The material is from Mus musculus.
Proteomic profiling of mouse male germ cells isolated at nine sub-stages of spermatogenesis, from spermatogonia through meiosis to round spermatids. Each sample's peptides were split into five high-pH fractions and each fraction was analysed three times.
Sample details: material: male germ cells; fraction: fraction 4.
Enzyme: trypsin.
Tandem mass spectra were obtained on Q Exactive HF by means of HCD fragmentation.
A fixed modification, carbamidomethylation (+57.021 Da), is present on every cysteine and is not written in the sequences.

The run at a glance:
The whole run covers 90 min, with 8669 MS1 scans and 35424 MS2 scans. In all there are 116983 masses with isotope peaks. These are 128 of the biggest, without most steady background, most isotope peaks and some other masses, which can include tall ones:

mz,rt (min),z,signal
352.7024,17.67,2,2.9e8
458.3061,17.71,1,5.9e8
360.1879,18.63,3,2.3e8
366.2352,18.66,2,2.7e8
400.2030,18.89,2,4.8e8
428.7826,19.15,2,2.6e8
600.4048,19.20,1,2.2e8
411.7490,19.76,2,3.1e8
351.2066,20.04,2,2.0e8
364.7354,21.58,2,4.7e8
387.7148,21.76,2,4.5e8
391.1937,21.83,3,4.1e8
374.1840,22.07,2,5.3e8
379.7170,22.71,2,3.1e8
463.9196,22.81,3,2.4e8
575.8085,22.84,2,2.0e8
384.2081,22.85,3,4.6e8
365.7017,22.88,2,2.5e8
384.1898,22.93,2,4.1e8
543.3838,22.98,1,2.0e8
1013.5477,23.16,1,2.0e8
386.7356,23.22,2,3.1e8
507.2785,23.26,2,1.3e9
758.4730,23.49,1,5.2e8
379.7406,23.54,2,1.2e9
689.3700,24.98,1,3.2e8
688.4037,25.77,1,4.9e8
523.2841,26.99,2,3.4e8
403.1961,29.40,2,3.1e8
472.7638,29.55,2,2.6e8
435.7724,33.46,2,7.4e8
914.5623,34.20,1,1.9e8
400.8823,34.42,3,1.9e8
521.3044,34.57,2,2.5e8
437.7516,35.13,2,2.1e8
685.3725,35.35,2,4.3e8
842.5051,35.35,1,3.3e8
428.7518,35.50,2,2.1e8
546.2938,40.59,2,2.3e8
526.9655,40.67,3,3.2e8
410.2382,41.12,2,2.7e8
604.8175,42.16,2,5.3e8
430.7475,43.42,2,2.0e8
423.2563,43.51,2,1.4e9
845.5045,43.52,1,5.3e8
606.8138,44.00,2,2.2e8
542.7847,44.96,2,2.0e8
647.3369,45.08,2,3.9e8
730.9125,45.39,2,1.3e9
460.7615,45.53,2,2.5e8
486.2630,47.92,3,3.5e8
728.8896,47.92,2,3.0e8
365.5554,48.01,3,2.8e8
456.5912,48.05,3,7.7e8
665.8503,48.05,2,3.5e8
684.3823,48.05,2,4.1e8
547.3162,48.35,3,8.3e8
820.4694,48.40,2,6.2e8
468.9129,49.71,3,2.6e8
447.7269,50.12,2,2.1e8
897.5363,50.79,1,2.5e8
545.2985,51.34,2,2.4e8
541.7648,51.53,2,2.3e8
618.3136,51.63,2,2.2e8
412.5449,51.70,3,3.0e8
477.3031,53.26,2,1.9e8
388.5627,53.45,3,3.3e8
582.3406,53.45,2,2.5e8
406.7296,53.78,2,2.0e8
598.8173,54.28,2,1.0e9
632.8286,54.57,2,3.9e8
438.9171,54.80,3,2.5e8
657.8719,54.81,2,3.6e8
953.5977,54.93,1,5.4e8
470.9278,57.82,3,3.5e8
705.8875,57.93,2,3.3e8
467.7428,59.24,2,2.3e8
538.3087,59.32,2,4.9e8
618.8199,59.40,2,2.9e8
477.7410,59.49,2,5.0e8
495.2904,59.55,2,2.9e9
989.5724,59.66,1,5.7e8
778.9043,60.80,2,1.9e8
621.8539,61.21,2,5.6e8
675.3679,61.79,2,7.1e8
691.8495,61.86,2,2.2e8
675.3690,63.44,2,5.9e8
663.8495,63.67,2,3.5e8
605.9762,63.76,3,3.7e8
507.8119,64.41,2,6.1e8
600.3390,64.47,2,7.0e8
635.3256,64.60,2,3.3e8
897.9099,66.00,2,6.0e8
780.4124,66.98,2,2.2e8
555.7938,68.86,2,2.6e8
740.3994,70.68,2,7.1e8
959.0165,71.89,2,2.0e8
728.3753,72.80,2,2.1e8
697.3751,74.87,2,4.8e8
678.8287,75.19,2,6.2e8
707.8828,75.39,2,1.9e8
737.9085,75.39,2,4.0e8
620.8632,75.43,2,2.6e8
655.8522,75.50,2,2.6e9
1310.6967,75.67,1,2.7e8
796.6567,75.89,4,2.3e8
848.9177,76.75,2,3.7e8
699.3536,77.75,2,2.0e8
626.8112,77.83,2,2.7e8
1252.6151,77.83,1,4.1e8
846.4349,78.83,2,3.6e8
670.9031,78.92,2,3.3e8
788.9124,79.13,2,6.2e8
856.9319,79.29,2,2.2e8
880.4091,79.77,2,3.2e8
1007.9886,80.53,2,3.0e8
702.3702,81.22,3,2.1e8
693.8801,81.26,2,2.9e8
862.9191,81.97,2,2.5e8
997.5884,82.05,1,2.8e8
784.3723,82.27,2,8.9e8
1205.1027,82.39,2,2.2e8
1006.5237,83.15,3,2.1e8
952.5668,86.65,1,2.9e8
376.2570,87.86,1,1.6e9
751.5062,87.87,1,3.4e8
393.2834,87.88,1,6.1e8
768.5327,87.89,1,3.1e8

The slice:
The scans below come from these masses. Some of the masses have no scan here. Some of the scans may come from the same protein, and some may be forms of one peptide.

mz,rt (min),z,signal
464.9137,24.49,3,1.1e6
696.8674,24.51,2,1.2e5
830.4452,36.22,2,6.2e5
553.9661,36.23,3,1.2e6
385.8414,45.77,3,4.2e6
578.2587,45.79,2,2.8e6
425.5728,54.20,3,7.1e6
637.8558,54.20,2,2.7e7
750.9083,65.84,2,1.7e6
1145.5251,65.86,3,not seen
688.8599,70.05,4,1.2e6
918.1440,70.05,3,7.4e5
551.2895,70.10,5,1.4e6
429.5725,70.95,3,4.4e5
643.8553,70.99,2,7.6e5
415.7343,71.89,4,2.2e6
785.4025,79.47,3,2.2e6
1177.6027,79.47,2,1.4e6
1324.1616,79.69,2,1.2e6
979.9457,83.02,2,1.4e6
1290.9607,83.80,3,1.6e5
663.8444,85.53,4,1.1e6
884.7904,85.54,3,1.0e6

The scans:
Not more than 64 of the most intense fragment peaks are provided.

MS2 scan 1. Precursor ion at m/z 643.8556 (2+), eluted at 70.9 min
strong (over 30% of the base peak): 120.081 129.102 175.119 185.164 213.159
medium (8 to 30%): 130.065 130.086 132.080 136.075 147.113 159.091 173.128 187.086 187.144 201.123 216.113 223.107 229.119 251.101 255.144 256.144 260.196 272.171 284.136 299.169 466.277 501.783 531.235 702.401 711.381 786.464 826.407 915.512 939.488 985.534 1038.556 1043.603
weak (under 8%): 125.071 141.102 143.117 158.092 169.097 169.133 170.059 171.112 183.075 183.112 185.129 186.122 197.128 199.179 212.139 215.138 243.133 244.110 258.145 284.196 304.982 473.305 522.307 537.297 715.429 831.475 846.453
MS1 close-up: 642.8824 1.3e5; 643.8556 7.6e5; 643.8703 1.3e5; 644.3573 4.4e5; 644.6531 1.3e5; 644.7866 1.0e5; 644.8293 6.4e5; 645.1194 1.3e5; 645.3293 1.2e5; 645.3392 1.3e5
Potential peptides:
1. GWKEALENVIK 98%
Protein: HEAT repeat-containing protein 1 (Heatr1, G3X9B1)
Labelled peaks: 129.102 (y1-H2O); 130.086 (y1-NH3); 147.113 (y1); 159.091 (imm W); 216.113 (a2); 244.110 (b2); 260.196 (y2); 473.305 (y4); 522.307 (y9 2+); 715.429 (y6); 786.464 (y7); 915.512 (y8); 1043.603 (y9)
Apparently also in the isolation window: SYVIDYYLPR, 2+, precursor 644.83. Ions: 175.119 (y1); 251.101 (b2); 272.171 (y2); 711.381 (y5); 826.407 (y6); 939.488 (y7); 1038.556 (y8)

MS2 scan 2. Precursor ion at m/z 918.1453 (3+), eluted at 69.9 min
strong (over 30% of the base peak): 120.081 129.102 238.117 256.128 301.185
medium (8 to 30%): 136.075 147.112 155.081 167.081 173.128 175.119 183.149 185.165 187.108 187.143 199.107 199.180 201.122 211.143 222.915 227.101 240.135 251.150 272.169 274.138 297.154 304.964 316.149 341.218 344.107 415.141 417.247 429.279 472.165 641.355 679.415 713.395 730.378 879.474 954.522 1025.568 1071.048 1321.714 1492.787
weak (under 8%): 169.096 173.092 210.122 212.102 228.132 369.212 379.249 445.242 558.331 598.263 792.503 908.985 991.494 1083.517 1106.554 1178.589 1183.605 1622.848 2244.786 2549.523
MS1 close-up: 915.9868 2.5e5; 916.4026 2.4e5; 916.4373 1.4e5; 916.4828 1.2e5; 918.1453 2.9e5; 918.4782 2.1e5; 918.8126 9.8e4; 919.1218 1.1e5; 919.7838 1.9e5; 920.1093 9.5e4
Potential peptides:
1. ATTLPTDFHYETDNLIQLHLKPGK 90%
Protein: Condensin complex subunit 2 (Ncaph, Q8C156)
Labelled peaks: 120.081 (imm F); 129.102 (y1-H2O); 136.075 (imm Y); 147.112 (y1); 155.081 (b2-H2O); 173.092 (b2); 187.108 (y2-NH3); 256.128 (b3-H2O); 274.138 (b3); 301.185 (y3); 341.218 (int NLI); 369.212 (b4-H2O); 429.279 (y4); 679.415 (y6); 792.503 (y7); 1183.605 (y20 2+)

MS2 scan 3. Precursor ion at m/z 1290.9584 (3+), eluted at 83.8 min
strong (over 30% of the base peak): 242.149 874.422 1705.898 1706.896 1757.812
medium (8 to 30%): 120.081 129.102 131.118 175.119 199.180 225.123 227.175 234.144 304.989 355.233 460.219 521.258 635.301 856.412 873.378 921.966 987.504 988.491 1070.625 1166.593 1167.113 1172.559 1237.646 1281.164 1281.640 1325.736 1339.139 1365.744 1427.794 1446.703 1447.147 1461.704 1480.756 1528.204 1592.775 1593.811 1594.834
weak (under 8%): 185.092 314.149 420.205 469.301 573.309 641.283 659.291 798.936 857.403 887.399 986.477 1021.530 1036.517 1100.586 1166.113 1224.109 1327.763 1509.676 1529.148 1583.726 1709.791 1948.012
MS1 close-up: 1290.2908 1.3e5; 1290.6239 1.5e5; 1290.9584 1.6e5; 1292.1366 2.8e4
Potential peptides:
1. IQLPSFQYSQ(+0.98)DDDFLLDMDRDPASPSSIITSPLR picked at isotope +2 75%
2. IQLPSFQYSQDDDFLLDMDRDPASPSSIITSPLR picked at isotope +3 10%
3. IQLPSFQ(+0.98)YSQDDDFLLDMDRDPASPSSIITSPLR picked at isotope +2 5%
A deamidated peptide is hard to tell from a heavier isotope of the unmodified one.
Protein: Mis18-binding protein 1 (Mis18bp1, Q80WQ8)
Labelled peaks for the first candidate: 120.081 (imm F); 175.119 (y1); 225.123 (b2-NH3); 242.149 (b2); 355.233 (b3); 460.219 (int PSFQ); 798.936 (y15 2+); 921.966 (y17 2+); 1070.625 (y10); 1166.113 (y21 2+); 1325.736 (y13); 1528.204 (y27 2+); 1583.726 (b28-NH3 2+); 1757.812 (y31 2+)

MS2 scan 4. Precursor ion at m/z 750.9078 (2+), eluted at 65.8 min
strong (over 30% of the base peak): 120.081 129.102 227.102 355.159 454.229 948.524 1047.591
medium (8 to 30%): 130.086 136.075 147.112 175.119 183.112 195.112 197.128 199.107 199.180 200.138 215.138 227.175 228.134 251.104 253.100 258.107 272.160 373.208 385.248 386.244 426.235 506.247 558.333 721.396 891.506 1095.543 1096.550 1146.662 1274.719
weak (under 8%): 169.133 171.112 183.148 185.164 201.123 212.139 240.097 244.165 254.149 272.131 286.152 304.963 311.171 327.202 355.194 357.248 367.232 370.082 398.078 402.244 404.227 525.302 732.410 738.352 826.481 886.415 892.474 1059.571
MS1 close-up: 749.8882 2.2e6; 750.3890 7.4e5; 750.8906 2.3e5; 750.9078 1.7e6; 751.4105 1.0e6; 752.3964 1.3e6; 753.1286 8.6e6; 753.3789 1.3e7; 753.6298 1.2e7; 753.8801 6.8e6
Potential peptides:
1. PEQVVGGIYGVLNR 99%
Protein: Elongation factor 2 (Eef2, P58252)
Labelled peaks: 136.075 (imm Y); 171.112 (int GI); 175.119 (y1); 199.107 (a2); 200.138 (int QV-CO); 227.102 (b2); 228.134 (int QV); 240.097 (int EQ-H2O); 258.107 (int EQ); 272.131 (y2-NH3); 327.202 (int QVV); 355.159 (b3); 402.244 (y3); 426.235 (a4); 454.229 (b4); 558.333 (y5); 721.396 (y6); 891.506 (y8); 948.524 (y9); 1047.591 (y10); 1146.662 (y11); 1274.719 (y12)

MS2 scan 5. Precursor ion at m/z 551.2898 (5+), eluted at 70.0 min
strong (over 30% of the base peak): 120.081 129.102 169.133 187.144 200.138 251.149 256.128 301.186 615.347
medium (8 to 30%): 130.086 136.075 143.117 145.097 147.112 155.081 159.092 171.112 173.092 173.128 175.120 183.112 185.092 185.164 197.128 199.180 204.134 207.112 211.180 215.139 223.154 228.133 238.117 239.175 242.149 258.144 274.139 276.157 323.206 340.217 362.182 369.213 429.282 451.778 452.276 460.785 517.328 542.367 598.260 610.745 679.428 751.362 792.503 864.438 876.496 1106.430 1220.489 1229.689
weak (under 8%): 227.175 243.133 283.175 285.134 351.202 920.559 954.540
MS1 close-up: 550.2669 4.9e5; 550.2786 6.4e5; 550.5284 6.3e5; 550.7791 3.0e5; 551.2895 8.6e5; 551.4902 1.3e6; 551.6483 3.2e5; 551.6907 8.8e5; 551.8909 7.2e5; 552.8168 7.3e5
Same neutral mass as scan 2, at another charge and at about the same time. Recurring here: that scan's b2, b3, y1, y3, y4, y6 and y7.
Potential peptides:
1. ATTLPTDFHYETDNLIQLHLKPGK 90%
Protein: Condensin complex subunit 2 (Ncaph, Q8C156)
Labelled peaks: 120.081 (imm F); 129.102 (y1-H2O); 130.086 (y1-NH3); 136.075 (imm Y); 145.097 (a2); 147.112 (y1); 155.081 (b2-H2O); 173.092 (b2); 187.144 (int TL-CO); 197.128 (int TL-H2O); 199.180 (int LI-CO); 200.138 (int NL-CO); 204.134 (y2); 215.139 (int TL); 223.154 (int LH-CO); 227.175 (int LI); 228.133 (int NL); 242.149 (int IQ); 251.149 (int LH); 256.128 (b3-H2O); 274.139 (b3); 283.175 (y3-H2O); 285.134 (int FH); 301.186 (y3); 340.217 (y6 2+); 369.213 (b4-H2O); 429.282 (y4); 452.276 (y8-NH3 2+); 460.785 (y8 2+); 517.328 (y9 2+); 542.367 (y5); 598.260 (int PTDFH); 679.428 (y6); 792.503 (y7); 920.559 (y8)

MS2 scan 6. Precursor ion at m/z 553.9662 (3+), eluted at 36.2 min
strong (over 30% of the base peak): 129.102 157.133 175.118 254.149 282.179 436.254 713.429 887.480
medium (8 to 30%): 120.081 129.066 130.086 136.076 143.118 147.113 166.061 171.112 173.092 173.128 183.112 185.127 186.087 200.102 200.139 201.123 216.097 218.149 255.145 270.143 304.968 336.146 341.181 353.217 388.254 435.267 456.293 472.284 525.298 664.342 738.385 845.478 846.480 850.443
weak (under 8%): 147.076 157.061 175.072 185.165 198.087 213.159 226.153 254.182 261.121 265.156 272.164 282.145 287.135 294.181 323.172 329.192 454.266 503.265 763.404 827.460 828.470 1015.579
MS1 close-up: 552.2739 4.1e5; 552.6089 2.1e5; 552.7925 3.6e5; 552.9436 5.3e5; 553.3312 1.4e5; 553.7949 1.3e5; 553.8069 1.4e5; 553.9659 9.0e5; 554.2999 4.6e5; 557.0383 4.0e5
Potential peptides:
1. ALSSSQAKPSSLDGLAK 90%
Protein: Adenine DNA glycosylase (Mutyh, Q99P21)
Labelled peaks: 129.102 (y1-H2O); 130.086 (y1-NH3); 147.113 (y1); 157.133 (a2); 185.127 (b2); 200.139 (y2-H2O); 201.123 (y2-NH3); 218.149 (y2); 254.149 (b3-H2O); 287.135 (int SQA); 341.181 (b4-H2O); 388.254 (y4); 738.385 (y15 2+); 887.480 (y9); 1015.579 (y10)

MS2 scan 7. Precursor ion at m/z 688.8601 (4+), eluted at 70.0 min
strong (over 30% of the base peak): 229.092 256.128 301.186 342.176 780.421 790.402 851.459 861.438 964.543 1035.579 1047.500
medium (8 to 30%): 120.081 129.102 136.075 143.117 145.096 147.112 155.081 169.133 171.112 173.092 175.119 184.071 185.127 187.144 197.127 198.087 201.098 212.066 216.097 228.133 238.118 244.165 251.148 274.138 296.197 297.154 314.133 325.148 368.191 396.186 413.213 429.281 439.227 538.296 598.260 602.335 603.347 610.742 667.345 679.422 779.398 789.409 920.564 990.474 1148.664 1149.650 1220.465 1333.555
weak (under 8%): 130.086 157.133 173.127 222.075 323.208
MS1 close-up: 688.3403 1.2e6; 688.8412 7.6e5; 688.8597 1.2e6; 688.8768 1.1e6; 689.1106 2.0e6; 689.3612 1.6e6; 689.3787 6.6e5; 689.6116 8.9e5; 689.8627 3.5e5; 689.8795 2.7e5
Same neutral mass as scan 5, in a different charge state and at about the same time. The peaks in common include scan 5's b2, b3, y1, y3, y4, y6 and y8.
Potential peptides:
1. ATTLPTDFHYETDNLIQLHLKPGK 90%
Protein: Condensin complex subunit 2 (Ncaph, Q8C156)
Labelled peaks: 120.081 (imm F); 129.102 (y1-H2O); 130.086 (y1-NH3); 136.075 (imm Y); 145.096 (a2); 147.112 (y1); 155.081 (b2-H2O); 173.092 (b2); 256.128 (b3-H2O); 274.138 (b3); 301.186 (y3); 429.281 (y4); 679.422 (y6); 789.409 (y20 3+); 920.564 (y8)
Apparently also in the isolation window: ASGLGEAGMGAWLR, 2+, precursor 688.34. Ions: 175.119 (y1); 216.097 (b3); 602.335 (y5); 790.402 (y7); 861.438 (y8); 990.474 (y9); 1047.500 (y10)

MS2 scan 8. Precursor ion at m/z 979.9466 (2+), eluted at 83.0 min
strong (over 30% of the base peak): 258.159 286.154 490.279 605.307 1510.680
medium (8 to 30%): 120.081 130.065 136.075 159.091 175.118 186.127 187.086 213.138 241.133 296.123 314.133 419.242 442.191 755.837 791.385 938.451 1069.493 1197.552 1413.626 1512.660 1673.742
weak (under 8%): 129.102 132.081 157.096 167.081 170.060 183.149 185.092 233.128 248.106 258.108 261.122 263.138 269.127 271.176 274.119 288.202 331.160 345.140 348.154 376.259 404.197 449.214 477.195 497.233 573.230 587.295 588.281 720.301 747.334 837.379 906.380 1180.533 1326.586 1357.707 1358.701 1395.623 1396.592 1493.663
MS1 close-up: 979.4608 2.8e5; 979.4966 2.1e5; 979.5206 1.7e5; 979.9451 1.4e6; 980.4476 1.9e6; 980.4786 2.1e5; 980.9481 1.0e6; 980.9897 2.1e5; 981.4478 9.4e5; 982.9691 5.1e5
Potential peptides:
1. WVYPSEQMFWN(+0.98)AMLR 99%
Protein: Holocytochrome c-type synthase (Hccs, P53702)
Labelled peaks: 120.081 (imm F); 136.075 (imm Y); 157.096 (int PS-CO); 159.091 (imm W); 167.081 (int PS-H2O); 175.118 (y1); 185.092 (int PS); 233.128 (int YP-CO); 258.108 (int EQ); 258.159 (a2); 261.122 (int YP); 263.138 (int VY); 271.176 (y2-NH3); 286.154 (b2); 288.202 (y2); 296.123 (int PSE-H2O); 314.133 (int PSE); 345.140 (int SEQ); 348.154 (int YPS); 419.242 (y3); 442.191 (int PSEQ); 449.214 (b3); 477.195 (int YPSE); 490.279 (y4); 573.230 (int PSEQM); 588.281 (y5-NH3); 605.307 (y5); 720.301 (int PSEQMF); 747.334 (y12-NH3 2+); 755.837 (y12 2+); 791.385 (y6); 837.379 (y13 2+); 938.451 (y7); 1069.493 (y8); 1180.533 (y9-NH3); 1197.552 (y9); 1326.586 (y10); 1395.623 (y11-H2O); 1396.592 (y11-NH3); 1413.626 (y11); 1493.663 (y12-NH3); 1510.680 (y12); 1673.742 (y13)

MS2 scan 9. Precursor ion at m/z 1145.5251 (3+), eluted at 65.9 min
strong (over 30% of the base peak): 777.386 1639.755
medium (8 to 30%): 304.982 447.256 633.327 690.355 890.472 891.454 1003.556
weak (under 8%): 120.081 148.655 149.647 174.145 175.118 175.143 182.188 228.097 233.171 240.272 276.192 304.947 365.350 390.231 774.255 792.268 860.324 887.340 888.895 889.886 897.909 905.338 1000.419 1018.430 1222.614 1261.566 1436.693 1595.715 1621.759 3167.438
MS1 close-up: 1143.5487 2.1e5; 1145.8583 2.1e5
Potential peptides: unassigned

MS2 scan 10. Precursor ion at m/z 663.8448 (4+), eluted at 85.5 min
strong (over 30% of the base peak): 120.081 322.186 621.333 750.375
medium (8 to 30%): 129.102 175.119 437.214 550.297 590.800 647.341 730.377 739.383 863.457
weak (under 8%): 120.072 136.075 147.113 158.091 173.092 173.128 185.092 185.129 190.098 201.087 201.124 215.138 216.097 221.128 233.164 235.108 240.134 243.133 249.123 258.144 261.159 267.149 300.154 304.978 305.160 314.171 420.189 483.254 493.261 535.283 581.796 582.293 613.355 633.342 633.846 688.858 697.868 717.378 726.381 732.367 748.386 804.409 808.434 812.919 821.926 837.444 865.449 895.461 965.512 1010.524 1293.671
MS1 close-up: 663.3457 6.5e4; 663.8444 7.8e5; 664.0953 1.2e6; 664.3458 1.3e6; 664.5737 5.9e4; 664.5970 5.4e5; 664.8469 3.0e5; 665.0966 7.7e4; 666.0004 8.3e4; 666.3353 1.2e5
Potential peptides:
1. KEELLSHQSQLTTFFLEALDFR 99%
Protein: HEAT repeat-containing protein 1 (Heatr1, G3X9B1)
Labelled peaks: 120.081 (imm F); 158.091 (y1-NH3); 173.092 (int EA-CO); 173.128 (int LS-CO); 175.119 (y1); 185.092 (b3-H2O 2+); 185.129 (int AL); 201.087 (int EA); 201.124 (int LS); 215.138 (int LT); 216.097 (int QS); 221.128 (int TF-CO); 233.164 (int FL-CO); 240.134 (b2-H2O); 243.133 (int EL); 249.123 (int TF); 258.144 (b2); 261.159 (int FL); 300.154 (int ALD); 305.160 (y2-NH3); 314.171 (int LEA); 322.186 (y2); 420.189 (y3-NH3); 437.214 (y3); 483.254 (b8 2+); 550.297 (y4); 581.796 (b10-H2O 2+); 582.293 (b10-NH3 2+); 590.800 (b10 2+); 613.355 (b5); 621.333 (y5); 647.341 (b11 2+); 688.858 (b12-H2O 2+); 697.868 (b12 2+); 732.367 (y6-H2O); 739.383 (b19 3+); 748.386 (b13 2+); 750.375 (y6); 812.919 (b14-H2O 2+); 821.926 (b14 2+); 837.444 (b7); 863.457 (y7); 895.461 (b15 2+); 965.512 (b8); 1010.524 (y8); 1293.671 (b11)

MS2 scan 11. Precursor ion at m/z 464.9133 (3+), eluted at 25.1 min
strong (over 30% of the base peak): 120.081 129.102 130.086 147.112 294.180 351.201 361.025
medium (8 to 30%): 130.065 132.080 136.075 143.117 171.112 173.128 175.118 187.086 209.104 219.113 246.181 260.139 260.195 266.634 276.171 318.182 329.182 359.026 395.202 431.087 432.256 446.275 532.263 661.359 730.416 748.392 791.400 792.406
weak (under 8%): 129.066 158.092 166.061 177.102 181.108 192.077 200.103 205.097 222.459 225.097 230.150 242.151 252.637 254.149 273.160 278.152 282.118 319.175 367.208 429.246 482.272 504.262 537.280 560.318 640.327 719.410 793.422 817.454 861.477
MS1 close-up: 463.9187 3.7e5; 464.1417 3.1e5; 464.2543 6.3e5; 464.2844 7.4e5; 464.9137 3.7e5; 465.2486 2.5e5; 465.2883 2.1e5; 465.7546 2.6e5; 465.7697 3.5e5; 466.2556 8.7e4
Potential peptides:
1. HSGIHLSSGTLQR 90%
Protein: Mis18-binding protein 1 (Mis18bp1, Q80WQ8)
Labelled peaks: 158.092 (y1-NH3); 175.118 (y1); 225.097 (b2); 266.634 (b5 2+); 282.118 (b3); 367.208 (a4); 395.202 (b4); 504.262 (a5); 532.263 (b5); 661.359 (y6); 748.392 (y7); 861.477 (y8)

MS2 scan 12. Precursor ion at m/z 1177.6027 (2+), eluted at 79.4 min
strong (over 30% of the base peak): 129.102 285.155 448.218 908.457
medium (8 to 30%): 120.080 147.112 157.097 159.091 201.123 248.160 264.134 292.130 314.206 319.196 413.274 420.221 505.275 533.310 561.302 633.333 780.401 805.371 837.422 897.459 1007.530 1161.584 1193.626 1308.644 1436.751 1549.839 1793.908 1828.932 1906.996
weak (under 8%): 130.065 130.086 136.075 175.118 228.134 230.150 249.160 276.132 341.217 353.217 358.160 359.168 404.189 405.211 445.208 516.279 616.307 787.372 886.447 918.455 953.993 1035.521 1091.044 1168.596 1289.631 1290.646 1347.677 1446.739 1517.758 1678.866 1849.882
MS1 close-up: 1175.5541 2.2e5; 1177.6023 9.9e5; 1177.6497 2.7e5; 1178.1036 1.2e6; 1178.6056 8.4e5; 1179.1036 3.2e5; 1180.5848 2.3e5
Potential peptides:
1. GVQYLN(+0.98)EIKDSVVAGFQWATK 98%
Protein: Elongation factor 2 (Eef2, P58252)
Labelled peaks: 120.080 (imm F); 129.102 (a2); 130.086 (y1-NH3); 136.075 (imm Y); 147.112 (y1); 157.097 (b2); 159.091 (imm W); 228.134 (int VQ); 230.150 (y2-H2O); 248.160 (y2); 264.134 (int QY-CO); 276.132 (int FQ); 285.155 (b3); 292.130 (int QY); 319.196 (y3); 358.160 (int LN(+0.98)E); 359.168 (int WAT); 404.189 (int AGFQ); 405.211 (int QYL); 420.221 (a4); 448.218 (b4); 505.275 (y4); 533.310 (a5); 561.302 (b5); 616.307 (y5-NH3); 633.333 (y5); 780.401 (y6); 805.371 (b7); 837.422 (y7); 897.459 (y16 2+); 908.457 (y8); 918.455 (b8); 953.993 (y17 2+); 1007.530 (y9); 1035.521 (y18 2+); 1091.044 (y19-NH3 2+); 1161.584 (b10); 1168.596 (p-H2O 2+); 1193.626 (y11); 1290.646 (y12-H2O); 1308.644 (y12); 1347.677 (b12); 1436.751 (y13); 1446.739 (b13); 1549.839 (y14); 1678.866 (y15); 1793.908 (y16); 1906.996 (y17)

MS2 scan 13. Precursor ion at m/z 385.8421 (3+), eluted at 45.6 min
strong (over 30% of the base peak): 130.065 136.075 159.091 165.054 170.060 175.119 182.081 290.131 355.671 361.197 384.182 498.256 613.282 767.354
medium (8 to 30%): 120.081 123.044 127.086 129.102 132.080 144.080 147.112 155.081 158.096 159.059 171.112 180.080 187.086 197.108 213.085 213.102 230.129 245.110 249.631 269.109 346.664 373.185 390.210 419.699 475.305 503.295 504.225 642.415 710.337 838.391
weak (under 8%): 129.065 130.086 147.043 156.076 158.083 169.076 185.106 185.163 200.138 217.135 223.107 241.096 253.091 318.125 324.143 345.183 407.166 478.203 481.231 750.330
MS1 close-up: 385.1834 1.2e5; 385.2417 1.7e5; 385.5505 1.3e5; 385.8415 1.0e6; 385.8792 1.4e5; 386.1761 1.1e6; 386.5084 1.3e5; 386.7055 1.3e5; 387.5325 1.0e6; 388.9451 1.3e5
Potential peptides:
1. MWAGPDHWR 99%
Protein: Condensin complex subunit 2 (Ncaph, Q8C156)
Labelled peaks: 127.086 (int GP-CO); 129.065 (int AG); 155.081 (int GP); 159.091 (imm W); 175.119 (y1); 213.085 (int PD); 249.631 (y3 2+); 253.091 (int DH); 290.131 (a2); 318.125 (b2); 324.143 (int HW); 346.664 (y5-H2O 2+); 355.671 (y5 2+); 361.197 (y2); 384.182 (y6 2+); 407.166 (int GPDH); 419.699 (y7 2+); 481.231 (y3-NH3); 498.256 (y3); 504.225 (y8-NH3 2+); 613.282 (y4); 710.337 (y5); 750.330 (y6-NH3); 767.354 (y6); 838.391 (y7)

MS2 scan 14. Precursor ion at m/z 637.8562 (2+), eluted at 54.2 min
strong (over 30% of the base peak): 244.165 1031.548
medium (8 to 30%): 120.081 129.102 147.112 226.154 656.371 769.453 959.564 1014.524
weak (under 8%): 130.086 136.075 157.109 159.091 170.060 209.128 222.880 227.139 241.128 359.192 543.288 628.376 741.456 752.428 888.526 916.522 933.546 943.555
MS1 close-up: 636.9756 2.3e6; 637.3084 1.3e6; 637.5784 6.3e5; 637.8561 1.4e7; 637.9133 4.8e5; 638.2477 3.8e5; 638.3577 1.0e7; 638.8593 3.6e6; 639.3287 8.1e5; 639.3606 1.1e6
Potential peptides:
1. REVASLLFDPK 99%
Protein: HEAT repeat-containing protein 1 (Heatr1, G3X9B1)
Labelled peaks: 120.081 (imm F); 129.102 (y1-H2O); 130.086 (y1-NH3); 147.112 (y1); 226.154 (y2-H2O); 227.139 (y2-NH3); 244.165 (y2); 359.192 (y3); 543.288 (b5); 628.376 (a6); 656.371 (b6); 741.456 (a7); 752.428 (b7-NH3); 769.453 (b7); 888.526 (a8); 916.522 (b8); 1014.524 (b9-NH3); 1031.548 (b9)

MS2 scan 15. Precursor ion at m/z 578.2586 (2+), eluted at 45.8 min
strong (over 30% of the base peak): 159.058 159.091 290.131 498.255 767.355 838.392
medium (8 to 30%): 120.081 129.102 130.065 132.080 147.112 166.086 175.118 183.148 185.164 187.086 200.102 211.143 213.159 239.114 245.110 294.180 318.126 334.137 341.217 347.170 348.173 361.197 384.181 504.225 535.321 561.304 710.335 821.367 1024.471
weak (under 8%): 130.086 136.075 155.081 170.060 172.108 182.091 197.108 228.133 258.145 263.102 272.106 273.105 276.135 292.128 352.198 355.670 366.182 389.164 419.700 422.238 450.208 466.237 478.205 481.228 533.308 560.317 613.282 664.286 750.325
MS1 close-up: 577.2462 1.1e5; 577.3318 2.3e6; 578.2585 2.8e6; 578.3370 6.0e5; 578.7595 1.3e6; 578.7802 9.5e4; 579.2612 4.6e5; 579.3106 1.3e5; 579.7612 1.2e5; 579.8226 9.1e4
Same neutral mass as scan 13, at another charge and at about the same time. The peaks in common include that scan's y3, y4, y5, y5 2+, y6, y6 2+, y7 and y7 2+.
Potential peptides:
1. MWAGPDHWR 99%
Protein: Condensin complex subunit 2 (Ncaph, Q8C156)
Labelled peaks: 155.081 (int GP); 159.091 (imm W); 175.118 (y1); 290.131 (a2); 318.126 (b2); 355.670 (y5 2+); 361.197 (y2); 384.181 (y6 2+); 389.164 (b3); 419.700 (y7 2+); 481.228 (y3-NH3); 498.255 (y3); 504.225 (y8-NH3 2+); 613.282 (y4); 710.335 (y5); 750.325 (y6-NH3); 767.355 (y6); 821.367 (y7-NH3); 838.392 (y7); 1024.471 (y8)

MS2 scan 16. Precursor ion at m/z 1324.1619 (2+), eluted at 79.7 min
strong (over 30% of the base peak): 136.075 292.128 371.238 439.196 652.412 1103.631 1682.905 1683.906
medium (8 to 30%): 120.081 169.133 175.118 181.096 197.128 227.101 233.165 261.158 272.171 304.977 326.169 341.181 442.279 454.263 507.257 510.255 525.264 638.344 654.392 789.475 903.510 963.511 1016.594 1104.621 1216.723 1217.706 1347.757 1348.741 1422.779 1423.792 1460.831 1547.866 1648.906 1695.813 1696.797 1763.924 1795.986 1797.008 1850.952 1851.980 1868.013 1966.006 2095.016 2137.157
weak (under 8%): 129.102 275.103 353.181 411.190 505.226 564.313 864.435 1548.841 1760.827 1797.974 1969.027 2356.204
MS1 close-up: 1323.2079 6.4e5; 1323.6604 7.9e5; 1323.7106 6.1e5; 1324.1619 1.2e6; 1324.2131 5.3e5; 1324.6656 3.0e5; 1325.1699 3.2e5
Potential peptides:
1. YQFLEDSDTSLMLSLNHPLAPVR picked at isotope +1 99%
Protein: HEAT repeat-containing protein 1 (Heatr1, G3X9B1)
Labelled peaks: 120.081 (imm F); 136.075 (imm Y); 169.133 (int PV-CO); 175.118 (y1); 197.128 (int PV); 233.165 (int FL-CO); 261.158 (int FL); 275.103 (b2-NH3); 292.128 (b2); 371.238 (y3); 439.196 (b3); 442.279 (y4); 505.226 (int FLED); 652.412 (y6); 789.475 (y7); 903.510 (y8); 1016.594 (y9); 1103.631 (y10); 1216.723 (y11); 1347.757 (y12); 1460.831 (y13); 1547.866 (y14); 1648.906 (y15); 1763.924 (y16); 1850.952 (y17); 1966.006 (y18); 2095.016 (y19)

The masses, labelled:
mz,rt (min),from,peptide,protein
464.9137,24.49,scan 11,HSGIHLSSGTLQR,Mis18bp1
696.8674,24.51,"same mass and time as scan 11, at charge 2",HSGIHLSSGTLQR,Mis18bp1
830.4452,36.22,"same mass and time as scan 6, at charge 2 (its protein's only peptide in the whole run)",ALSSSQAKPSSLDGLAK,Mutyh (rests on one peptide)
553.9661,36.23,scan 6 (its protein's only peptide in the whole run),ALSSSQAKPSSLDGLAK,Mutyh (rests on one peptide)
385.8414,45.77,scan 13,MWAGPDHWR,Ncaph
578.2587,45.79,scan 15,MWAGPDHWR,Ncaph
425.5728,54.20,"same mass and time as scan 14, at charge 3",REVASLLFDPK,Heatr1
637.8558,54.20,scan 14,REVASLLFDPK,Heatr1
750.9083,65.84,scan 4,PEQVVGGIYGVLNR,Eef2
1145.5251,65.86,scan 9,no label,-
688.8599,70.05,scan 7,ATTLPTDFHYETDNLIQLHLKPGK,Ncaph
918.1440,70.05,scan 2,ATTLPTDFHYETDNLIQLHLKPGK,Ncaph
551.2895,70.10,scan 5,ATTLPTDFHYETDNLIQLHLKPGK,Ncaph
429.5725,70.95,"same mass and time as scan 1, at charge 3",GWKEALENVIK,Heatr1
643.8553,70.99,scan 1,GWKEALENVIK,Heatr1
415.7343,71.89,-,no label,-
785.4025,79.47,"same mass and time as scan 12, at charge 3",GVQYLN(+0.98)EIKDSVVAGFQWATK,Eef2
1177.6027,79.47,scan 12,GVQYLN(+0.98)EIKDSVVAGFQWATK,Eef2
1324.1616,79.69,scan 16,YQFLEDSDTSLMLSLNHPLAPVR picked at isotope +1,Heatr1
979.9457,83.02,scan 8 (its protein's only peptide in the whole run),WVYPSEQMFWN(+0.98)AMLR,Hccs (rests on one peptide)
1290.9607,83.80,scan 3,IQLPSFQYSQ(+0.98)DDDFLLDMDRDPASPSSIITSPLR picked at isotope +2 (uncertain),Mis18bp1
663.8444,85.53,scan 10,KEELLSHQSQLTTFFLEALDFR,Heatr1
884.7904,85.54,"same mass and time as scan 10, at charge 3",KEELLSHQSQLTTFFLEALDFR,Heatr1

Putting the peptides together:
- Scans 1, 10, 14 and 16: 4 peptides of HEAT repeat-containing protein 1 (Heatr1, G3X9B1). These scans cover residues 24-34, 473-495, 639-649 and 1856-1877 of its 2143 residues.
- Scans 2, 5, 7, 13 and 15: 2 peptides of Condensin complex subunit 2 (Ncaph, Q8C156). These scans cover residues 431-439 and 498-521 of its 731 residues.
- Scans 3 and 11: 2 peptides of Mis18-binding protein 1 (Mis18bp1, Q80WQ8). These scans cover residues 8-20 and 864-897 of its 998 residues.
- Scans 4 and 12: 2 peptides of Elongation factor 2 (Eef2, P58252). These scans cover residues 668-688 and 752-765 of its 858 residues.